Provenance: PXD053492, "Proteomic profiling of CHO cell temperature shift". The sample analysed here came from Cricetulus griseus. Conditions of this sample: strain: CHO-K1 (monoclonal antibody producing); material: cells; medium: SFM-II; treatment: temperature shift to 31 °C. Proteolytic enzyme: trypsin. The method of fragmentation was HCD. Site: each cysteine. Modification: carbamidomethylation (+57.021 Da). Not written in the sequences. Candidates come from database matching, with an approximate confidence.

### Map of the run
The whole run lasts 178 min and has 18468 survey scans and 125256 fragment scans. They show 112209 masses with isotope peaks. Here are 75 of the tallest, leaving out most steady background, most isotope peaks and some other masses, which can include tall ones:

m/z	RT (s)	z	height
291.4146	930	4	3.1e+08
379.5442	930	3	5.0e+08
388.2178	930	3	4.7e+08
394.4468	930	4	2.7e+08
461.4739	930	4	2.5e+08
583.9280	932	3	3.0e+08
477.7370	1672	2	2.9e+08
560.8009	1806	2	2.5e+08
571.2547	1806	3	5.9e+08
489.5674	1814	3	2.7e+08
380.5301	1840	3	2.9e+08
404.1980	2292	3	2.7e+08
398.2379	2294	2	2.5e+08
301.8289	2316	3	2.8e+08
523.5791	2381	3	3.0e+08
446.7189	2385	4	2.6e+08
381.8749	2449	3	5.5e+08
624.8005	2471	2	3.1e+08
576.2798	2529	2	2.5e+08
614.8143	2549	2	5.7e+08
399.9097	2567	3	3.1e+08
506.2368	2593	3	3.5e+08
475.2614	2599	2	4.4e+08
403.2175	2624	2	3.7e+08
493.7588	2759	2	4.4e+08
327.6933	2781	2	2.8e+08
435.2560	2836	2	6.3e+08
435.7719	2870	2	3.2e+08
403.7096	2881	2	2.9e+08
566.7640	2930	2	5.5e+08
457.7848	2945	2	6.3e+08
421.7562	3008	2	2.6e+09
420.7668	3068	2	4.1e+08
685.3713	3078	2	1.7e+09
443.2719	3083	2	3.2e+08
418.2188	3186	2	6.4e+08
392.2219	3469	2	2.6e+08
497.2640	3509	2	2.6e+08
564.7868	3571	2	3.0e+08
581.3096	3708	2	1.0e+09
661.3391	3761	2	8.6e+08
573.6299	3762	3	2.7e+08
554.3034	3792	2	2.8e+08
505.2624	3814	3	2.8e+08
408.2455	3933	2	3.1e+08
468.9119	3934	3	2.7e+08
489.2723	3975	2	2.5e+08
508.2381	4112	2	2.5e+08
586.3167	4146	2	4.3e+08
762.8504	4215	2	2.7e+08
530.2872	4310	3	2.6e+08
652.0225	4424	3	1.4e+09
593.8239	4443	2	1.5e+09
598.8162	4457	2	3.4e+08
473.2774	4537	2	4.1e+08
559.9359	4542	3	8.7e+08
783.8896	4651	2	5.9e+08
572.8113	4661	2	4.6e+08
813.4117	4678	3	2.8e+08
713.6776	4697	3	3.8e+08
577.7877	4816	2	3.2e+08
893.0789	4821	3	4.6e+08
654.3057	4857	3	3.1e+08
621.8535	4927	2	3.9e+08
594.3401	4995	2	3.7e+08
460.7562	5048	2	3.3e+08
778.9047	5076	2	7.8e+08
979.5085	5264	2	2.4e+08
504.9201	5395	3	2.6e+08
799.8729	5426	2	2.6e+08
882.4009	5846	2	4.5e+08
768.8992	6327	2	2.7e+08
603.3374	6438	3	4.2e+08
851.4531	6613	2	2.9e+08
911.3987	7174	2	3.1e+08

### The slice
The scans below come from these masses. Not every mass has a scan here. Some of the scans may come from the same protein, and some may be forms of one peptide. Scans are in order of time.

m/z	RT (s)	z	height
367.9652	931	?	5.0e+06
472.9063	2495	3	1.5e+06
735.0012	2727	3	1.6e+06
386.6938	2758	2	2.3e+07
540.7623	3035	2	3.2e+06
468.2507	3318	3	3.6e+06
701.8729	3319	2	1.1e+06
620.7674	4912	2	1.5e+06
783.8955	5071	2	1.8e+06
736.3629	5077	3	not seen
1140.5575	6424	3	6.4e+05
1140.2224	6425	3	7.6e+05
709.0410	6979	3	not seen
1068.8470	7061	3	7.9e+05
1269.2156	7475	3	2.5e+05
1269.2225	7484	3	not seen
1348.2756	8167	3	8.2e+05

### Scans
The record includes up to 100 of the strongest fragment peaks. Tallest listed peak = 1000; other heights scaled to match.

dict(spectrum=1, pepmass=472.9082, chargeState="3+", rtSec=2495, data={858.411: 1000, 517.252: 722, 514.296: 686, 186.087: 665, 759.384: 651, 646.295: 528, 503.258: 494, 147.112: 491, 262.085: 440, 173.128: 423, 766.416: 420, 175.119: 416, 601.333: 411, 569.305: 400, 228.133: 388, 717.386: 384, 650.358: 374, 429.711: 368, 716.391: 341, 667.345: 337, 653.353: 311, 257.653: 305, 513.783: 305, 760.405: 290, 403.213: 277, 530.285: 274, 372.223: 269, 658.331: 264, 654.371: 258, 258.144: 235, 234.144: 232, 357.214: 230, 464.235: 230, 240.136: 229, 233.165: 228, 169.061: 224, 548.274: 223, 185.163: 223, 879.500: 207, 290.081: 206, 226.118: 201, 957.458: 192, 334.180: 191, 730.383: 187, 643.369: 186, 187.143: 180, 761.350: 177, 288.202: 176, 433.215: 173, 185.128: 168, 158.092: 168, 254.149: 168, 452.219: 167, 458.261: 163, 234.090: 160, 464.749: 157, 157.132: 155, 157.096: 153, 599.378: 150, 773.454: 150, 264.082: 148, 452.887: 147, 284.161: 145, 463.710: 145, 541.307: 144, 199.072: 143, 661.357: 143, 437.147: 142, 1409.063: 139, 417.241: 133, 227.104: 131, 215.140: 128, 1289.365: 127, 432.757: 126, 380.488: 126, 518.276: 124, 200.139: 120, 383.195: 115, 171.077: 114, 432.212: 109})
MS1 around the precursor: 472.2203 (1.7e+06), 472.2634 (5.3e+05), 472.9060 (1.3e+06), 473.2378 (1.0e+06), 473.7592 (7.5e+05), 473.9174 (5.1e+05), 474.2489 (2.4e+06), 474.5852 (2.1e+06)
Match: TTEKVPCSPLER
Estimated confidence: 99%
Source protein: Condensin complex subunit 1 (Ncapd2, G3GUM5)
Fragment matches: 858.411 is y7, 514.296 is y4, 175.119 is y1, 601.333 is y5, 429.711 is y7++, 257.653 is y4++, 658.331 is y11++, 357.214 is internal-EKV, 548.274 is b10-H2O++, 761.350 is y6, 158.092 is y1-NH3, 452.219 is b8++, 458.261 is internal-TEKV, 541.307 is b5-H2O, 417.241 is y3

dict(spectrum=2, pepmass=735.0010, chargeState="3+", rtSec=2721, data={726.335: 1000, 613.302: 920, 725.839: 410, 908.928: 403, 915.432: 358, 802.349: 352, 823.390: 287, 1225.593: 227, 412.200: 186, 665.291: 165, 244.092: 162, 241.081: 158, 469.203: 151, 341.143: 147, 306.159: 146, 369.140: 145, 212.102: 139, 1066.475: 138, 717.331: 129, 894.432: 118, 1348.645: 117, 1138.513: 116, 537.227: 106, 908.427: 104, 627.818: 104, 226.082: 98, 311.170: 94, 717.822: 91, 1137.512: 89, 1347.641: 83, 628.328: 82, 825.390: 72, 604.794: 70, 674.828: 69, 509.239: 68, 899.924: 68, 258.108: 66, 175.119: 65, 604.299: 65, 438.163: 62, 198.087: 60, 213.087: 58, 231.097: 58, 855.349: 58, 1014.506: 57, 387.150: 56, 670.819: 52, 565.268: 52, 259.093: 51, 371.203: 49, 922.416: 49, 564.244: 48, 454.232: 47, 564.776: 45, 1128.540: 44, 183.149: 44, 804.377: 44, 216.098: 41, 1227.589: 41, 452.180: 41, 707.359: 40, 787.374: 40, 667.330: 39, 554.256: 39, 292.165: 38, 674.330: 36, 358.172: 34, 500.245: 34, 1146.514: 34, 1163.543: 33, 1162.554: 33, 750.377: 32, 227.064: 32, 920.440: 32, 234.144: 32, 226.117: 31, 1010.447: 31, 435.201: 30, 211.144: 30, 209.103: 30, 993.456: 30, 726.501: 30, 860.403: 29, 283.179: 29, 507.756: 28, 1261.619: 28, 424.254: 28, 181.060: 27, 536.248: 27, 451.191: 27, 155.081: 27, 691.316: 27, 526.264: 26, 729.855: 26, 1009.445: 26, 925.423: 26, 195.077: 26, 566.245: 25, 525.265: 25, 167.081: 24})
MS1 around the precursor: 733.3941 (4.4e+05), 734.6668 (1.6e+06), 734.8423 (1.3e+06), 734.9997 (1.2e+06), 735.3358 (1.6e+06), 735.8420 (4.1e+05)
Match: EEQPGADQPLAGDAPPEEHSK selected as M+1
Estimated confidence: 90%
Source protein: Synapse-associated protein 1 (Syap1, A0A8C2QJZ0)
Fragment matches: 726.335 is y6, 908.928 is y18++ 13C, 823.390 is y7, 412.200 is y7++, 244.092 is internal-GAD, 241.081 is b2-H2O, 469.203 is internal-PGADQ, 341.143 is internal-DQP, 369.140 is b3-H2O, 1066.475 is y10, 894.432 is y8, 1348.645 is y13 13C, 1138.513 is y11 13C, 908.427 is y18++, 1137.512 is y11, 1347.641 is y13, 674.828 is y13++ 13C, 899.924 is y18-NH3++, 231.097 is a2, 855.349 is b8, 387.150 is b3, 259.093 is b2, 371.203 is y3, 674.330 is y13++, 500.245 is y4, 234.144 is y2, 226.117 is internal-PGA, 1010.447 is y9 13C, 526.264 is internal-PLAGDA 13C, 1009.445 is y9, 525.265 is internal-PLAGDA

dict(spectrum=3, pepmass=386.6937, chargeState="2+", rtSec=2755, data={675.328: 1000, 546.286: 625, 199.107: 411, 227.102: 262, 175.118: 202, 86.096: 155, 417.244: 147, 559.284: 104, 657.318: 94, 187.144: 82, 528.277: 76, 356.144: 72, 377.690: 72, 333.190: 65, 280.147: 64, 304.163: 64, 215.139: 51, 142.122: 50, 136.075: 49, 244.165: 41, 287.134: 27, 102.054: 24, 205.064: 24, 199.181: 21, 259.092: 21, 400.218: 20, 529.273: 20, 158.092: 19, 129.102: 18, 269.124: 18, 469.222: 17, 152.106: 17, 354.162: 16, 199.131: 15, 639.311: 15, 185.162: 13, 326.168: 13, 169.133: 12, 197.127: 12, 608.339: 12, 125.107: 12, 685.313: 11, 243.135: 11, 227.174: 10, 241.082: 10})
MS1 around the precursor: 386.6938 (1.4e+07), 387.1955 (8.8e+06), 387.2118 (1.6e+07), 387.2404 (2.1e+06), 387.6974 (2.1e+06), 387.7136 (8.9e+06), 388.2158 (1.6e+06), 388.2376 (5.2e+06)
Match: no peptide assigned

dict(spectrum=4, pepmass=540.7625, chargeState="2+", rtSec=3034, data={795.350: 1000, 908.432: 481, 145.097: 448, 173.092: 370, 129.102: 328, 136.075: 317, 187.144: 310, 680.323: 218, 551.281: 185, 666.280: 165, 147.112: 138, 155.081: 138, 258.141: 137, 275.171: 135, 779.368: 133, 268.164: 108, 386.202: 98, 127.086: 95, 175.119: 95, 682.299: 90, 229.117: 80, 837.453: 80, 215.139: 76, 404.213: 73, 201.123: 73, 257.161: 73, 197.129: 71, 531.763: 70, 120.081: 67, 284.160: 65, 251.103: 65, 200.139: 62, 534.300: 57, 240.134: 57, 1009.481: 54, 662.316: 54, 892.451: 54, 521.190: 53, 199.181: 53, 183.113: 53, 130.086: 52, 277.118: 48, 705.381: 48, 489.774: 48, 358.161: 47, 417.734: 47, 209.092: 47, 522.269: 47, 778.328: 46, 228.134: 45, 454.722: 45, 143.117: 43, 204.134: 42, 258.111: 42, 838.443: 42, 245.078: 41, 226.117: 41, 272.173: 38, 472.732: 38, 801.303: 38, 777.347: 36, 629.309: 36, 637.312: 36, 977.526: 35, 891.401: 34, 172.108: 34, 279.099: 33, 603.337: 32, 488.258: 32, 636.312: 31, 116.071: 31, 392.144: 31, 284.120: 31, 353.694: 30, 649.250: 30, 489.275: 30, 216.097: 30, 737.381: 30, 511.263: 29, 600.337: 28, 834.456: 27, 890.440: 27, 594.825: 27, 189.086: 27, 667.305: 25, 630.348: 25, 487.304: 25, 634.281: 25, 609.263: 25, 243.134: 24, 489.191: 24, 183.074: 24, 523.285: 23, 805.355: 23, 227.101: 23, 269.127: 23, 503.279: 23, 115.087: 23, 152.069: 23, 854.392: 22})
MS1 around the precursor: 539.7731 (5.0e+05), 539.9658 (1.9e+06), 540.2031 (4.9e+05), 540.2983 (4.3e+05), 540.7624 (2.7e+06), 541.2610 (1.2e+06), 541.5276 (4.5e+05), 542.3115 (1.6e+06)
Match: ATIDEFEQK
Estimated confidence: 99%
Source protein: Condensin complex subunit 1 (Ncapd2, G3GUM5)
Fragment matches: 795.350 is y6, 908.432 is y7, 145.097 is a2, 173.092 is b2, 129.102 is y1-H2O, 187.144 is internal-TI-CO, 680.323 is y5, 551.281 is y4, 147.112 is y1, 155.081 is b2-H2O, 258.141 is y2-NH3, 275.171 is y2, 268.164 is b3-H2O, 386.202 is y3-H2O, 229.117 is internal-ID, 215.139 is internal-TI, 404.213 is y3, 201.123 is internal-ID-CO, 257.161 is y2-H2O, 197.129 is internal-TI-H2O, 120.081 is imm F, 1009.481 is y8, 662.316 is y5-H2O, 521.190 is internal-DEFE, 130.086 is y1-NH3, 277.118 is internal-EF, 358.161 is internal-IDE, 778.328 is y6-NH3, 454.722 is y7++, 245.078 is internal-DE, 777.347 is y6-H2O, 891.401 is y7-NH3, 392.144 is internal-DEF

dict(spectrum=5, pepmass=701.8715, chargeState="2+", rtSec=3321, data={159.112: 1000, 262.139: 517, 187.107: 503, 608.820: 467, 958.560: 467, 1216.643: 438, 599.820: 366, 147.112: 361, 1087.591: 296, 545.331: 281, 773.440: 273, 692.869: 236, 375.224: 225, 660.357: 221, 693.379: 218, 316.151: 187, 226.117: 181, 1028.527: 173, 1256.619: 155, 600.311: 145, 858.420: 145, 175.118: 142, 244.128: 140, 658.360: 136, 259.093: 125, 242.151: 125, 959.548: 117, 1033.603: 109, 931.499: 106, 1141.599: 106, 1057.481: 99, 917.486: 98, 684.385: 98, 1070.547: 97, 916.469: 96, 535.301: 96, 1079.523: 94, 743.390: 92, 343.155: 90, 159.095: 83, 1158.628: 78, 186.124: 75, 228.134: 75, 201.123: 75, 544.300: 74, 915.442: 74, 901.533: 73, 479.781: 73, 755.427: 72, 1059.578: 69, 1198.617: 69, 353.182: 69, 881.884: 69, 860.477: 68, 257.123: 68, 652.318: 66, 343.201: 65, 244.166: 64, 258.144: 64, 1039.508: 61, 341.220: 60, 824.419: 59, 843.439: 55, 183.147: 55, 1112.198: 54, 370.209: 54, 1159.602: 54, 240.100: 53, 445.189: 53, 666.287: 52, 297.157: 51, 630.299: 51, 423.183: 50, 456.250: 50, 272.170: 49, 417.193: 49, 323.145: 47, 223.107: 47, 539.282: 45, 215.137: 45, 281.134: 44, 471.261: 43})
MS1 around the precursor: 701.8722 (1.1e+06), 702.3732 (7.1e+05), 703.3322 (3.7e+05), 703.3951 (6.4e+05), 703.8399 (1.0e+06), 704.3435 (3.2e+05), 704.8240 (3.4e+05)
Match: SVEEGKIDGIIDK
Estimated confidence: 99%
Source protein: Synapse-associated protein 1 (Syap1, A0A8C2QJZ0)
Fragment matches: 159.112 is a2, 262.139 is y2, 187.107 is b2, 608.820 is y11++, 958.560 is y9, 1216.643 is y11, 599.820 is y11-H2O++, 147.112 is y1, 1087.591 is y10, 545.331 is y5, 773.440 is y7, 692.869 is precursor-H2O++, 375.224 is y3, 660.357 is y6, 316.151 is b3, 1028.527 is b10, 1256.619 is b12, 600.311 is y11-NH3++, 858.420 is b8, 244.128 is y2-H2O, 658.360 is y12++, 259.093 is internal-EE, 1141.599 is b11, 535.301 is y10-H2O++, 743.390 is b7, 186.124 is internal-GK, 544.300 is y10++, 915.442 is b9, 901.533 is y8, 479.781 is y9++, 755.427 is y7-H2O, 1198.617 is y11-H2O, 445.189 is b4, 630.299 is b6, 471.261 is y9-NH3++

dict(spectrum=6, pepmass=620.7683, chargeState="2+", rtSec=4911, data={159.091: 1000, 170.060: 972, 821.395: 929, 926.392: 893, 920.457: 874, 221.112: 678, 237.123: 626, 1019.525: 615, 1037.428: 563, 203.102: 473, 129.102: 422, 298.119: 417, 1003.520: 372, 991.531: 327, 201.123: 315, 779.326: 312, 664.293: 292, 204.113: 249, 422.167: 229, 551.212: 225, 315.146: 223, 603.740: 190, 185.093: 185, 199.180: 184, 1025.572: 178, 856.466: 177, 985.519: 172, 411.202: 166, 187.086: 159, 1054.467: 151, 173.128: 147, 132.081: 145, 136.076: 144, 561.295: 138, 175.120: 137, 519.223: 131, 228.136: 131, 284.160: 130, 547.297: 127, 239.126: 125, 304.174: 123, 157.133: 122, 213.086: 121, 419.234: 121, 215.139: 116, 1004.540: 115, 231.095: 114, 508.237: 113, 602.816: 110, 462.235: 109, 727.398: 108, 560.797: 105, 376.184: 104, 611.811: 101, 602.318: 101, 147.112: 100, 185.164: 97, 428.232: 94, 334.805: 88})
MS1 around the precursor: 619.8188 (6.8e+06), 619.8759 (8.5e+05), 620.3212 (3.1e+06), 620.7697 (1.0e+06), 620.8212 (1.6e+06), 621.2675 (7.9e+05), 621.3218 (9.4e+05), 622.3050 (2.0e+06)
Match: WQFDIECDK
Estimated confidence: 99%
Source protein: Mitotic spindle assembly checkpoint protein MAD2A (Mad2l1, G3IEL3)
Fragment matches: 159.091 is imm W, 926.392 is y7, 1037.428 is y8-NH3, 129.102 is y1-H2O, 298.119 is b2-NH3, 779.326 is y6, 664.293 is y5, 422.167 is y3, 551.212 is y4, 315.146 is b2, 1054.467 is y8, 519.223 is y8-NH3++, 376.184 is internal-FDI, 147.112 is y1

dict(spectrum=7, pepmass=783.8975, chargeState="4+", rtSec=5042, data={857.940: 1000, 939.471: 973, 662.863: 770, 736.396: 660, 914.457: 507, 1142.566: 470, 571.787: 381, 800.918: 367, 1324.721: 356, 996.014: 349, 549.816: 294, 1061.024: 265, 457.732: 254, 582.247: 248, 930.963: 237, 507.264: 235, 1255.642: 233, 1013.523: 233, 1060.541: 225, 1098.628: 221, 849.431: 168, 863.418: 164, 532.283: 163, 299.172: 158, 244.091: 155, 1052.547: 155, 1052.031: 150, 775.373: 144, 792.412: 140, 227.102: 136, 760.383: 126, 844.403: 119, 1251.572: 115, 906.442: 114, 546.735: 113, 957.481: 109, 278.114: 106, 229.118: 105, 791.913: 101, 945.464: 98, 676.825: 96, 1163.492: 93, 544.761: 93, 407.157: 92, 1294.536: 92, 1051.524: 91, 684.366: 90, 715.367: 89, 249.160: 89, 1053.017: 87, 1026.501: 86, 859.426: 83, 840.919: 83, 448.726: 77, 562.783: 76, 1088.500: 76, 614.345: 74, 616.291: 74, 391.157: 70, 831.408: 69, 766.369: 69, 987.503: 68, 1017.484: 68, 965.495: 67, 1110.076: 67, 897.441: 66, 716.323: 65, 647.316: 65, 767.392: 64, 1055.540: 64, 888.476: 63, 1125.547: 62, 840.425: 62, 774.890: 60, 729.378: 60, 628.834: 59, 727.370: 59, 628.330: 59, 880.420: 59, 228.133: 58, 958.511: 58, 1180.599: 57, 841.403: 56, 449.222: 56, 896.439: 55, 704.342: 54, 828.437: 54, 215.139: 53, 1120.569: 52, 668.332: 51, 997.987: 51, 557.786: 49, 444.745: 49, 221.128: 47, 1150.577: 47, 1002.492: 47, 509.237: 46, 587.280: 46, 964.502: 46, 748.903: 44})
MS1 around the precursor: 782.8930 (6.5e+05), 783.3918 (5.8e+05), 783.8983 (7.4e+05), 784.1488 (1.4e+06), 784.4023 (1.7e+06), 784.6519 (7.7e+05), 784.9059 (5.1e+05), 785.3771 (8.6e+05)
Match: no peptide assigned

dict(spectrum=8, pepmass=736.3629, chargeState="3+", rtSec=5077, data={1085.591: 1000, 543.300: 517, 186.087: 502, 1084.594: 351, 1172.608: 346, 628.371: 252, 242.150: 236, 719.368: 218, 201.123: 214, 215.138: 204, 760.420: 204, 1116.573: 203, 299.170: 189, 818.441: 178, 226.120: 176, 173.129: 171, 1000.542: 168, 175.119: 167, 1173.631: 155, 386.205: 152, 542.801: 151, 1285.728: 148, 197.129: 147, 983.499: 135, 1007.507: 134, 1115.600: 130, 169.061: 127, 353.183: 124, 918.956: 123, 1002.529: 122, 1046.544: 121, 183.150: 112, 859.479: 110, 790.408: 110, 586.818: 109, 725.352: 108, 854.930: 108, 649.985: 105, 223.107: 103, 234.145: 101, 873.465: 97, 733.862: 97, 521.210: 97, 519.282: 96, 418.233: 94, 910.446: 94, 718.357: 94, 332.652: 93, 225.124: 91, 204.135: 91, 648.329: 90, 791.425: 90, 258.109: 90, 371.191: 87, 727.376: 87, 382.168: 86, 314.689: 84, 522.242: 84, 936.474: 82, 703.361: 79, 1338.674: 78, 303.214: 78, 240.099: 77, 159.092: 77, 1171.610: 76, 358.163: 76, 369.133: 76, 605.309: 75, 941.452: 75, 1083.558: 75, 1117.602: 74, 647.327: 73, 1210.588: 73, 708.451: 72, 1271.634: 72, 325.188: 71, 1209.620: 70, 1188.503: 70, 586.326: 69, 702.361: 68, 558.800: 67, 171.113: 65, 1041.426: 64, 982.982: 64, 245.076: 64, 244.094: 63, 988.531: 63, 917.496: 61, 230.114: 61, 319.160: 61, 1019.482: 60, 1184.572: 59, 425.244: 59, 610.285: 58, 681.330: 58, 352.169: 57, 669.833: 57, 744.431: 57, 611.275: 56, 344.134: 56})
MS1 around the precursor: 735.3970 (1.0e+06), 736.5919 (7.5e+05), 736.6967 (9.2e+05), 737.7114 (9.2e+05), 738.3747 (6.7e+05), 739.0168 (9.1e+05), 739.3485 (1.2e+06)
Match: ELQQELQEYEVVAESEKR
Estimated confidence: 99%
Source protein: Synapse-associated protein 1 (Syap1, A0A8C2QJZ0)
Fragment matches: 719.368 is y6, 215.138 is a2, 818.441 is y7, 175.119 is y1, 353.183 is b3-H2O, 918.956 is y15++, 1046.544 is y9, 790.408 is y13++, 725.352 is y12-NH3++, 854.930 is y14++, 733.862 is y12++, 519.282 is y4, 910.446 is y15-NH3++, 225.124 is b2-H2O, 648.329 is y5, 371.191 is b3, 1338.674 is y11, 303.214 is y2, 605.309 is y10++, 1209.620 is y10, 982.982 is y16++, 917.496 is y8, 610.285 is b5-H2O, 669.833 is y11++, 611.275 is b5-NH3
Probable second peptide in the scan: GQLSPQVLQCLAR/2 at m/z 735.40, with 186.087 is b2, 299.170 is b3, 386.205 is b4, 647.327 is y5, 760.420 is y6, 859.479 is y7, 1084.594 is y9

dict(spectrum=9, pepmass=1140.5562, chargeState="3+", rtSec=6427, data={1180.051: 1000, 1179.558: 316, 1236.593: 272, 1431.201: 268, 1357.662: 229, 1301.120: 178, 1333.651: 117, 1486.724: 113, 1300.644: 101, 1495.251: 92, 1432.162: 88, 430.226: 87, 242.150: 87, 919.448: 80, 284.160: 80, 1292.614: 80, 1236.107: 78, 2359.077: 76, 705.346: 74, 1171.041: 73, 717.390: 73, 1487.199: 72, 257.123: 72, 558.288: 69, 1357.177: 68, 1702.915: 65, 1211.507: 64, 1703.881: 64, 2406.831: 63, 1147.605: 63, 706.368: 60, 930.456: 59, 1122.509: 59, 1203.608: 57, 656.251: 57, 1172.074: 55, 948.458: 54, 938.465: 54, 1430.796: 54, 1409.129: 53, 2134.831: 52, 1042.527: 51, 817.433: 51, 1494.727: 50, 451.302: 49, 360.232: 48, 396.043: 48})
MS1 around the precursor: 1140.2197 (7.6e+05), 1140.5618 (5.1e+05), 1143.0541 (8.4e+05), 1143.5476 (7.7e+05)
Match: STLQQFLELPQEEGDQ[+0.9840]QIADTETVEEVKGR selected as M+1
Estimated confidence: 40%
Could also be: STLQQFLELPQEEGDQQ[+0.9840]IADTETVEEVKGR selected as M+1, 35%; STLQQFLELPQ[+0.9840]EEGDQQIADTETVEEVKGR selected as M+1, 10%
Source protein: Condensin complex subunit 1 (Ncapd2, G3GUM5)
Fragment matches (first sequence): 1180.051 is y21++, 1236.593 is y22++, 1431.201 is y25++, 1357.662 is y24++, 1301.120 is y23++, 1333.651 is y12, 1486.724 is y26-NH3++, 430.226 is b4, 242.150 is internal-LQ, 284.160 is b3-H2O, 1292.614 is y23-NH3++, 2359.077 is y21, 705.346 is b6, 1171.041 is y21-H2O++, 717.390 is y6, 257.123 is internal-QQ, 558.288 is b5, 1147.605 is y10, 930.456 is b8-NH3, 1122.509 is y20-H2O++, 656.251 is internal-PQEEGD, 938.465 is y17++, 360.232 is y3

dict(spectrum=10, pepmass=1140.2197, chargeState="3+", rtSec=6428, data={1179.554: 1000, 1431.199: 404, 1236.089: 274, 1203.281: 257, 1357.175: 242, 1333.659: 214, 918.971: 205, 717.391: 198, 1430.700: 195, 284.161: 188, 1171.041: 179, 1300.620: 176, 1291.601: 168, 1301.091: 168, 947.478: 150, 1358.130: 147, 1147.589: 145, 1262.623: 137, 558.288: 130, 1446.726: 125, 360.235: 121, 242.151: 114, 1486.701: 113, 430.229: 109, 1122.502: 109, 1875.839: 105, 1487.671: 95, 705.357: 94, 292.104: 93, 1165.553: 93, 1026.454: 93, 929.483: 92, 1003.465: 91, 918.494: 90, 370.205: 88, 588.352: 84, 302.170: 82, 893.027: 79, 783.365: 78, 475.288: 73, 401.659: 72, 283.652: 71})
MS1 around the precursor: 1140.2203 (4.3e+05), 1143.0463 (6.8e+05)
Match: STLQQFLELPQEEGDQQIADTETVEEVKGR selected as M+1
Estimated confidence: 90%
Source protein: Condensin complex subunit 1 (Ncapd2, G3GUM5)
Fragment matches: 1179.554 is y21++, 1431.199 is y25++ 13C, 1236.089 is y22++, 1357.175 is y24++, 1333.659 is y12, 717.391 is y6, 1430.700 is y25++, 284.161 is b3-H2O, 1171.041 is y21-NH3++, 1300.620 is y23++, 1291.601 is y23-H2O++, 947.478 is b8, 1147.589 is y10, 1262.623 is y11, 558.288 is b5, 1446.726 is y13, 360.235 is y3, 242.151 is internal-LQ, 430.229 is b4, 1122.502 is y20-NH3++, 705.357 is b6, 929.483 is b8-H2O, 370.205 is internal-LQQ, 588.352 is y5, 302.170 is b3

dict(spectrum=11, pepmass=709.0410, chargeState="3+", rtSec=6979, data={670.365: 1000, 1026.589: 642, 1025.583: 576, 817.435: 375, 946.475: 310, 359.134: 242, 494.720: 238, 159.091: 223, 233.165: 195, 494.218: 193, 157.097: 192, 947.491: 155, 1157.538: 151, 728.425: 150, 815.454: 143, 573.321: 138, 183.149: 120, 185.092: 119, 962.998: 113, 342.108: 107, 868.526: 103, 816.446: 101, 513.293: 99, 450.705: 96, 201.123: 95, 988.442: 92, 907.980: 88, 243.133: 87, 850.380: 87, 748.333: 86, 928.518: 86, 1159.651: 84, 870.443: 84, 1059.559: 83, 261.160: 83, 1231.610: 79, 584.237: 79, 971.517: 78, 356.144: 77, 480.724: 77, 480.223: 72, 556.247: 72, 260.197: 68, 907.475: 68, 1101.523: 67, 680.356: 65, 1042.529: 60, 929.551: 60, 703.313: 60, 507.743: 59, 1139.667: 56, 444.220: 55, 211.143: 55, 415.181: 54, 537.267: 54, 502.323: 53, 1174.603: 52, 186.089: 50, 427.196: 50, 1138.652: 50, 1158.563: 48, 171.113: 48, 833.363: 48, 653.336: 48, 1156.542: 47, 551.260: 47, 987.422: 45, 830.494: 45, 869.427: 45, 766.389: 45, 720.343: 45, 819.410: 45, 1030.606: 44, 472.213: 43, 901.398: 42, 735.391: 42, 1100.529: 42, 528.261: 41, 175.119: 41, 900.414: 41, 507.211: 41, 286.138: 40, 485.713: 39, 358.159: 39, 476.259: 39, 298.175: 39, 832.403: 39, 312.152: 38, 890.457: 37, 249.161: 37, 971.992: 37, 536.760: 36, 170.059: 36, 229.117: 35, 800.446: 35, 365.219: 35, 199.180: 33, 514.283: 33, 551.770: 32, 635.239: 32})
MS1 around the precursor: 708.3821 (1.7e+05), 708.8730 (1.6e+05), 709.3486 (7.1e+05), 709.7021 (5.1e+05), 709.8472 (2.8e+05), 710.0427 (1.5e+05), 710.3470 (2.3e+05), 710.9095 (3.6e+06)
Match: SPQNFEFHLPLSPEELLK
Estimated confidence: 90%
Source protein: Condensin complex subunit 1 (Ncapd2, G3GUM5)
Fragment matches: 1026.589 is y9 13C, 1025.583 is y9, 494.720 is b8++ 13C, 494.218 is b8++, 157.097 is a2, 728.425 is y6, 815.454 is y7, 185.092 is b2, 513.293 is y9++, 850.380 is b7, 928.518 is y8, 356.144 is internal-PEE, 556.247 is b5-H2O, 260.197 is y2, 703.313 is b6, 502.323 is y4, 427.196 is b4, 1138.652 is y10, 833.363 is b7-NH3, 987.422 is b8, 1100.529 is b9, 485.713 is b8-NH3++, 298.175 is internal-PLS
Probable second peptide in the scan: WGDIEFPPPFGR/2 at m/z 709.35, with 175.119 is y1, 359.134 is b3, 476.259 is y4, 670.365 is y6, 748.333 is b6, 817.435 is y7, 946.475 is y8, 1059.559 is y9, 1231.610 is y11

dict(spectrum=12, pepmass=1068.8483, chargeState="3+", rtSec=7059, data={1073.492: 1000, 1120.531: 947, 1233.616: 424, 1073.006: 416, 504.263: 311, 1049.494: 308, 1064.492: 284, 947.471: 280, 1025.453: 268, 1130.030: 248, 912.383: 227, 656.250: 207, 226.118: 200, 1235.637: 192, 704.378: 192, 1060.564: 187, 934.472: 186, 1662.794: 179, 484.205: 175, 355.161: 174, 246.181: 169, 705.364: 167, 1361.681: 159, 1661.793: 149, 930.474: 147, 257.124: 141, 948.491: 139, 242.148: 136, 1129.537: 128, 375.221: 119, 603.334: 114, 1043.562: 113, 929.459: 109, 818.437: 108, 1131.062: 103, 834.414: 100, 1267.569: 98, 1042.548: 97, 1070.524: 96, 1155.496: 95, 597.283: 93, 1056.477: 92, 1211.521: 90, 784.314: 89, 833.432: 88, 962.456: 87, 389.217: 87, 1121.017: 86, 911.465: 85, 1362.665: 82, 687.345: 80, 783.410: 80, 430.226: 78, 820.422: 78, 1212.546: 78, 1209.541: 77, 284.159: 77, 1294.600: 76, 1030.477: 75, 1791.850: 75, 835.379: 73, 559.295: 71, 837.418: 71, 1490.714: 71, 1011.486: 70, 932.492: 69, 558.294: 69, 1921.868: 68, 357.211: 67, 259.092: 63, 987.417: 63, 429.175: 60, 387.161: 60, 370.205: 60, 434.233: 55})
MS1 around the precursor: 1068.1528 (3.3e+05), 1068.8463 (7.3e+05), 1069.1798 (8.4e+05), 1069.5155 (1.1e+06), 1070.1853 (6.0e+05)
Match: STLQQFLELPQEEGDQQIADTETVEEVK
Estimated confidence: 99%
Source protein: Condensin complex subunit 1 (Ncapd2, G3GUM5)
Fragment matches: 1120.531 is y10, 1233.616 is y11, 1073.006 is y19++, 504.263 is y4, 1049.494 is y9, 1064.492 is y19-NH3++, 947.471 is b8, 1130.030 is y20++ 13C, 656.250 is internal-PQEEGD, 226.118 is internal-PQ, 704.378 is y6, 1060.564 is b9, 934.472 is y8, 1662.794 is y15 13C, 484.205 is internal-PQEE, 355.161 is internal-PQE, 246.181 is y2, 705.364 is b6, 1361.681 is y12, 1661.793 is y15, 930.474 is b8-NH3, 257.124 is internal-QQ, 242.148 is internal-LQ, 1129.537 is y20++, 375.221 is y3, 603.334 is y5, 929.459 is b8-H2O, 818.437 is b7, 1042.548 is b9-H2O, 833.432 is y7, 389.217 is internal-QFL, 1121.017 is y20-NH3++, 687.345 is b6-H2O, 430.226 is b4, 284.159 is b3-H2O, 558.294 is b5, 357.211 is y3-H2O, 259.092 is internal-EE, 429.175 is internal-GDQQ, 370.205 is internal-LQQ

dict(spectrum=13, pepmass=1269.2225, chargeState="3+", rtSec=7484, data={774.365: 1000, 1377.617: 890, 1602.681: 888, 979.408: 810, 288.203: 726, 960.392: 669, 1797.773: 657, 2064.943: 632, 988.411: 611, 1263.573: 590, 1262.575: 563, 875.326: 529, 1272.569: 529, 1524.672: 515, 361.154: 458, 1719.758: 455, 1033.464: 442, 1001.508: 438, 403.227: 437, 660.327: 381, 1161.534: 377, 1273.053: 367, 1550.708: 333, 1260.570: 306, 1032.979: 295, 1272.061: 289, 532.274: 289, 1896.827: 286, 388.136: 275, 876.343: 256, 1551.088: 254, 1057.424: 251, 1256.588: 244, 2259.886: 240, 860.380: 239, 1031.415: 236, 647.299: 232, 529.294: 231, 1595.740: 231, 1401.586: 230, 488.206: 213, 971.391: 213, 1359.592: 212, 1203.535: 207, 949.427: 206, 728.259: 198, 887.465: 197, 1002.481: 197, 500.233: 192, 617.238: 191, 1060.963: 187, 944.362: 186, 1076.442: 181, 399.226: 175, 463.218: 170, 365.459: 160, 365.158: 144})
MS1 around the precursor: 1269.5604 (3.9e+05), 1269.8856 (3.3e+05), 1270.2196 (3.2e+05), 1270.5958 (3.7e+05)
Match: TQEEEEEISTSPSVSEFVSDAFDTCNLNQEDLR
Estimated confidence: 99%
Source protein: Synapse-associated protein 1 (Syap1, A0A8C2QJZ0)
Fragment matches: 774.365 is y6, 1377.617 is y11, 288.203 is y2, 1797.773 is y15, 988.411 is b8, 1263.573 is y22-NH3++, 1262.575 is y10, 875.326 is b7, 1272.569 is y22++ 13C, 1524.672 is y12, 1001.508 is y8, 403.227 is y3, 660.327 is y5, 1161.534 is y9, 1272.061 is y22++, 532.274 is y4, 1896.827 is y16, 388.136 is internal-EEE, 1057.424 is b9-H2O, 1595.740 is y13, 488.206 is b4, 971.391 is b8-NH3, 1359.592 is y11-H2O, 887.465 is y7, 500.233 is internal-PSVSE, 617.238 is b5, 463.218 is internal-VSEF

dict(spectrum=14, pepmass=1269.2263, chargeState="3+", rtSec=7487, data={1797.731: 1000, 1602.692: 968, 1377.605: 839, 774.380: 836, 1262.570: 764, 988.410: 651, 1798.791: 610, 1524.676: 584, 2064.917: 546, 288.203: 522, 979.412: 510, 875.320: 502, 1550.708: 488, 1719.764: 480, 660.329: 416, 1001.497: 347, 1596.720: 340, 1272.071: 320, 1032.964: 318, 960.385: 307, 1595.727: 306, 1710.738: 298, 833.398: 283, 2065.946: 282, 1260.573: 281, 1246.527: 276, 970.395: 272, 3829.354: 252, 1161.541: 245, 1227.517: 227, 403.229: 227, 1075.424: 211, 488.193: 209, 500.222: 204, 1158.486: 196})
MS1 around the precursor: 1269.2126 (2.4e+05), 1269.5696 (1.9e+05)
The same precursor as scan 13 and at about the same time. Recurring here: that scan's y6, y8, y9, y10, y11, y12, y13 and y22++.
Match: TQEEEEEISTSPSVSEFVSDAFDTCNLNQEDLR
Estimated confidence: 90%
Source protein: Synapse-associated protein 1 (Syap1, A0A8C2QJZ0)
Fragment matches: 1377.605 is y11, 774.380 is y6, 1262.570 is y10, 988.410 is b8, 1524.676 is y12, 288.203 is y2, 875.320 is b7, 660.329 is y5, 1001.497 is y8, 1596.720 is y13 13C, 1272.071 is y22++, 1595.727 is y13, 1710.738 is y14, 970.395 is b8-H2O, 1161.541 is y9, 403.229 is y3, 1075.424 is b9, 488.193 is b4, 1158.486 is b10-H2O

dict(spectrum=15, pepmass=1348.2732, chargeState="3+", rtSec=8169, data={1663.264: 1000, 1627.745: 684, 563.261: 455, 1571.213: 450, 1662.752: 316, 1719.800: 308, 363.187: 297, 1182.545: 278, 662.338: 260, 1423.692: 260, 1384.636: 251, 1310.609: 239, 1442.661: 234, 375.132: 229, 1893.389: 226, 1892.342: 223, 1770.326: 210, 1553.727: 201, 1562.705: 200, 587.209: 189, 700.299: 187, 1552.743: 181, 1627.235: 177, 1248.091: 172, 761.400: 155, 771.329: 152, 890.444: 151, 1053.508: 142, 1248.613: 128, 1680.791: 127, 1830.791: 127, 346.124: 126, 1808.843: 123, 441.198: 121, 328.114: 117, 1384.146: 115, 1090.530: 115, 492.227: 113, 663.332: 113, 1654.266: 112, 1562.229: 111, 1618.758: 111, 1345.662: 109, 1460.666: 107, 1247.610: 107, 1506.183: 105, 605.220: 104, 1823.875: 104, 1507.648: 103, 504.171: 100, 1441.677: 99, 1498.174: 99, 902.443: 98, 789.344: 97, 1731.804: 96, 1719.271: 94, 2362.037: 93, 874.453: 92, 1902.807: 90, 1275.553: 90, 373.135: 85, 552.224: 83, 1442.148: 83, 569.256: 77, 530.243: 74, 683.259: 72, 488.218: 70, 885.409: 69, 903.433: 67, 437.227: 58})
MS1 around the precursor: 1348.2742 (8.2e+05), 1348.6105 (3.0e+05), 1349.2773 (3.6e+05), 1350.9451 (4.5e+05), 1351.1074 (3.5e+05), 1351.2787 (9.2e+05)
Match: MQDETIALEEDSADWEKELQ[+0.9840]QELQEYEVVAESEK
Estimated confidence: 60%
Could also be: MQDETIALEEDSADWEKELQQ[+0.9840]ELQEYEVVAESEK, 10%; anything else, 30%
These differ only in where the modification sits.
Source protein: Synapse-associated protein 1 (Syap1, A0A8C2QJZ0), if the peptide is right
Fragment matches (first sequence): 1663.264 is y28++, 1627.745 is y27++, 563.261 is y5, 1571.213 is y26++, 1719.800 is y29++, 363.187 is y3, 1182.545 is y10, 662.338 is y6, 1423.692 is y12, 1384.636 is y23++, 1310.609 is y11, 1442.661 is y24++ 13C, 375.132 is b3, 1892.342 is y32++, 1770.326 is y30++, 1562.705 is y26-NH3++, 587.209 is b5-H2O, 700.299 is b6-H2O, 1552.743 is y13, 1248.091 is y20++, 761.400 is y7, 771.329 is b7-H2O, 890.444 is y8, 1053.508 is y9, 1680.791 is y14, 346.124 is internal-DET, 328.114 is internal-DET-H2O, 1090.530 is y18++, 492.227 is y4, 1654.266 is y28-H2O++, 1618.758 is y27-H2O++, 605.220 is b5, 504.171 is b4, 1498.174 is y25-NH3++, 902.443 is b8, 789.344 is b7, 1731.804 is b29-H2O++, 1275.553 is b11, 373.135 is internal-QDE, 1442.148 is y24++, 885.409 is b8-NH3

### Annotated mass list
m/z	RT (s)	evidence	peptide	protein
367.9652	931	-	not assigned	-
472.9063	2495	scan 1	TTEKVPCSPLER	Ncapd2
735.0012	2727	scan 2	EEQPGADQPLAGDAPPEEHSK selected as M+1	Syap1
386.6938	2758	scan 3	not assigned	-
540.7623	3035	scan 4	ATIDEFEQK	Ncapd2
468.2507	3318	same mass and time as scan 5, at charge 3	SVEEGKIDGIIDK	Syap1
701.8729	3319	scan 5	SVEEGKIDGIIDK	Syap1
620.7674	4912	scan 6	WQFDIECDK	Mad2l1
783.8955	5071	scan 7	not assigned	-
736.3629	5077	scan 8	ELQQELQEYEVVAESEKR	Syap1
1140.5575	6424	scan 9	STLQQFLELPQEEGDQ[+0.9840]QIADTETVEEVKGR selected as M+1 (uncertain)	Ncapd2
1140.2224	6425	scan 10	STLQQFLELPQEEGDQQIADTETVEEVKGR selected as M+1	Ncapd2
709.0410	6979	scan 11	SPQNFEFHLPLSPEELLK	Ncapd2
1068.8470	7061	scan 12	STLQQFLELPQEEGDQQIADTETVEEVK	Ncapd2
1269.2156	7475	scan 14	TQEEEEEISTSPSVSEFVSDAFDTCNLNQEDLR	Syap1
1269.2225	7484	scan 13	TQEEEEEISTSPSVSEFVSDAFDTCNLNQEDLR	Syap1
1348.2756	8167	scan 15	MQDETIALEEDSADWEKELQ[+0.9840]QELQEYEVVAESEK (uncertain)	Syap1, if the peptide is right

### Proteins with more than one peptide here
- Scans 1, 4, 9, 10, 11 and 12: 5 peptides of Condensin complex subunit 1 (Ncapd2, G3GUM5). These scans cover residues 2-19, 489-518, 751-762 and 1270-1278 of its 1391 residues.
- Scans 2, 5, 8, 13 and 14: 4 peptides of Synapse-associated protein 1 (Syap1, A0A8C2QJZ0). These scans cover residues 21-41, 95-107, 267-299 and 327-344 of its 360 residues. Scan 15 may belong here too.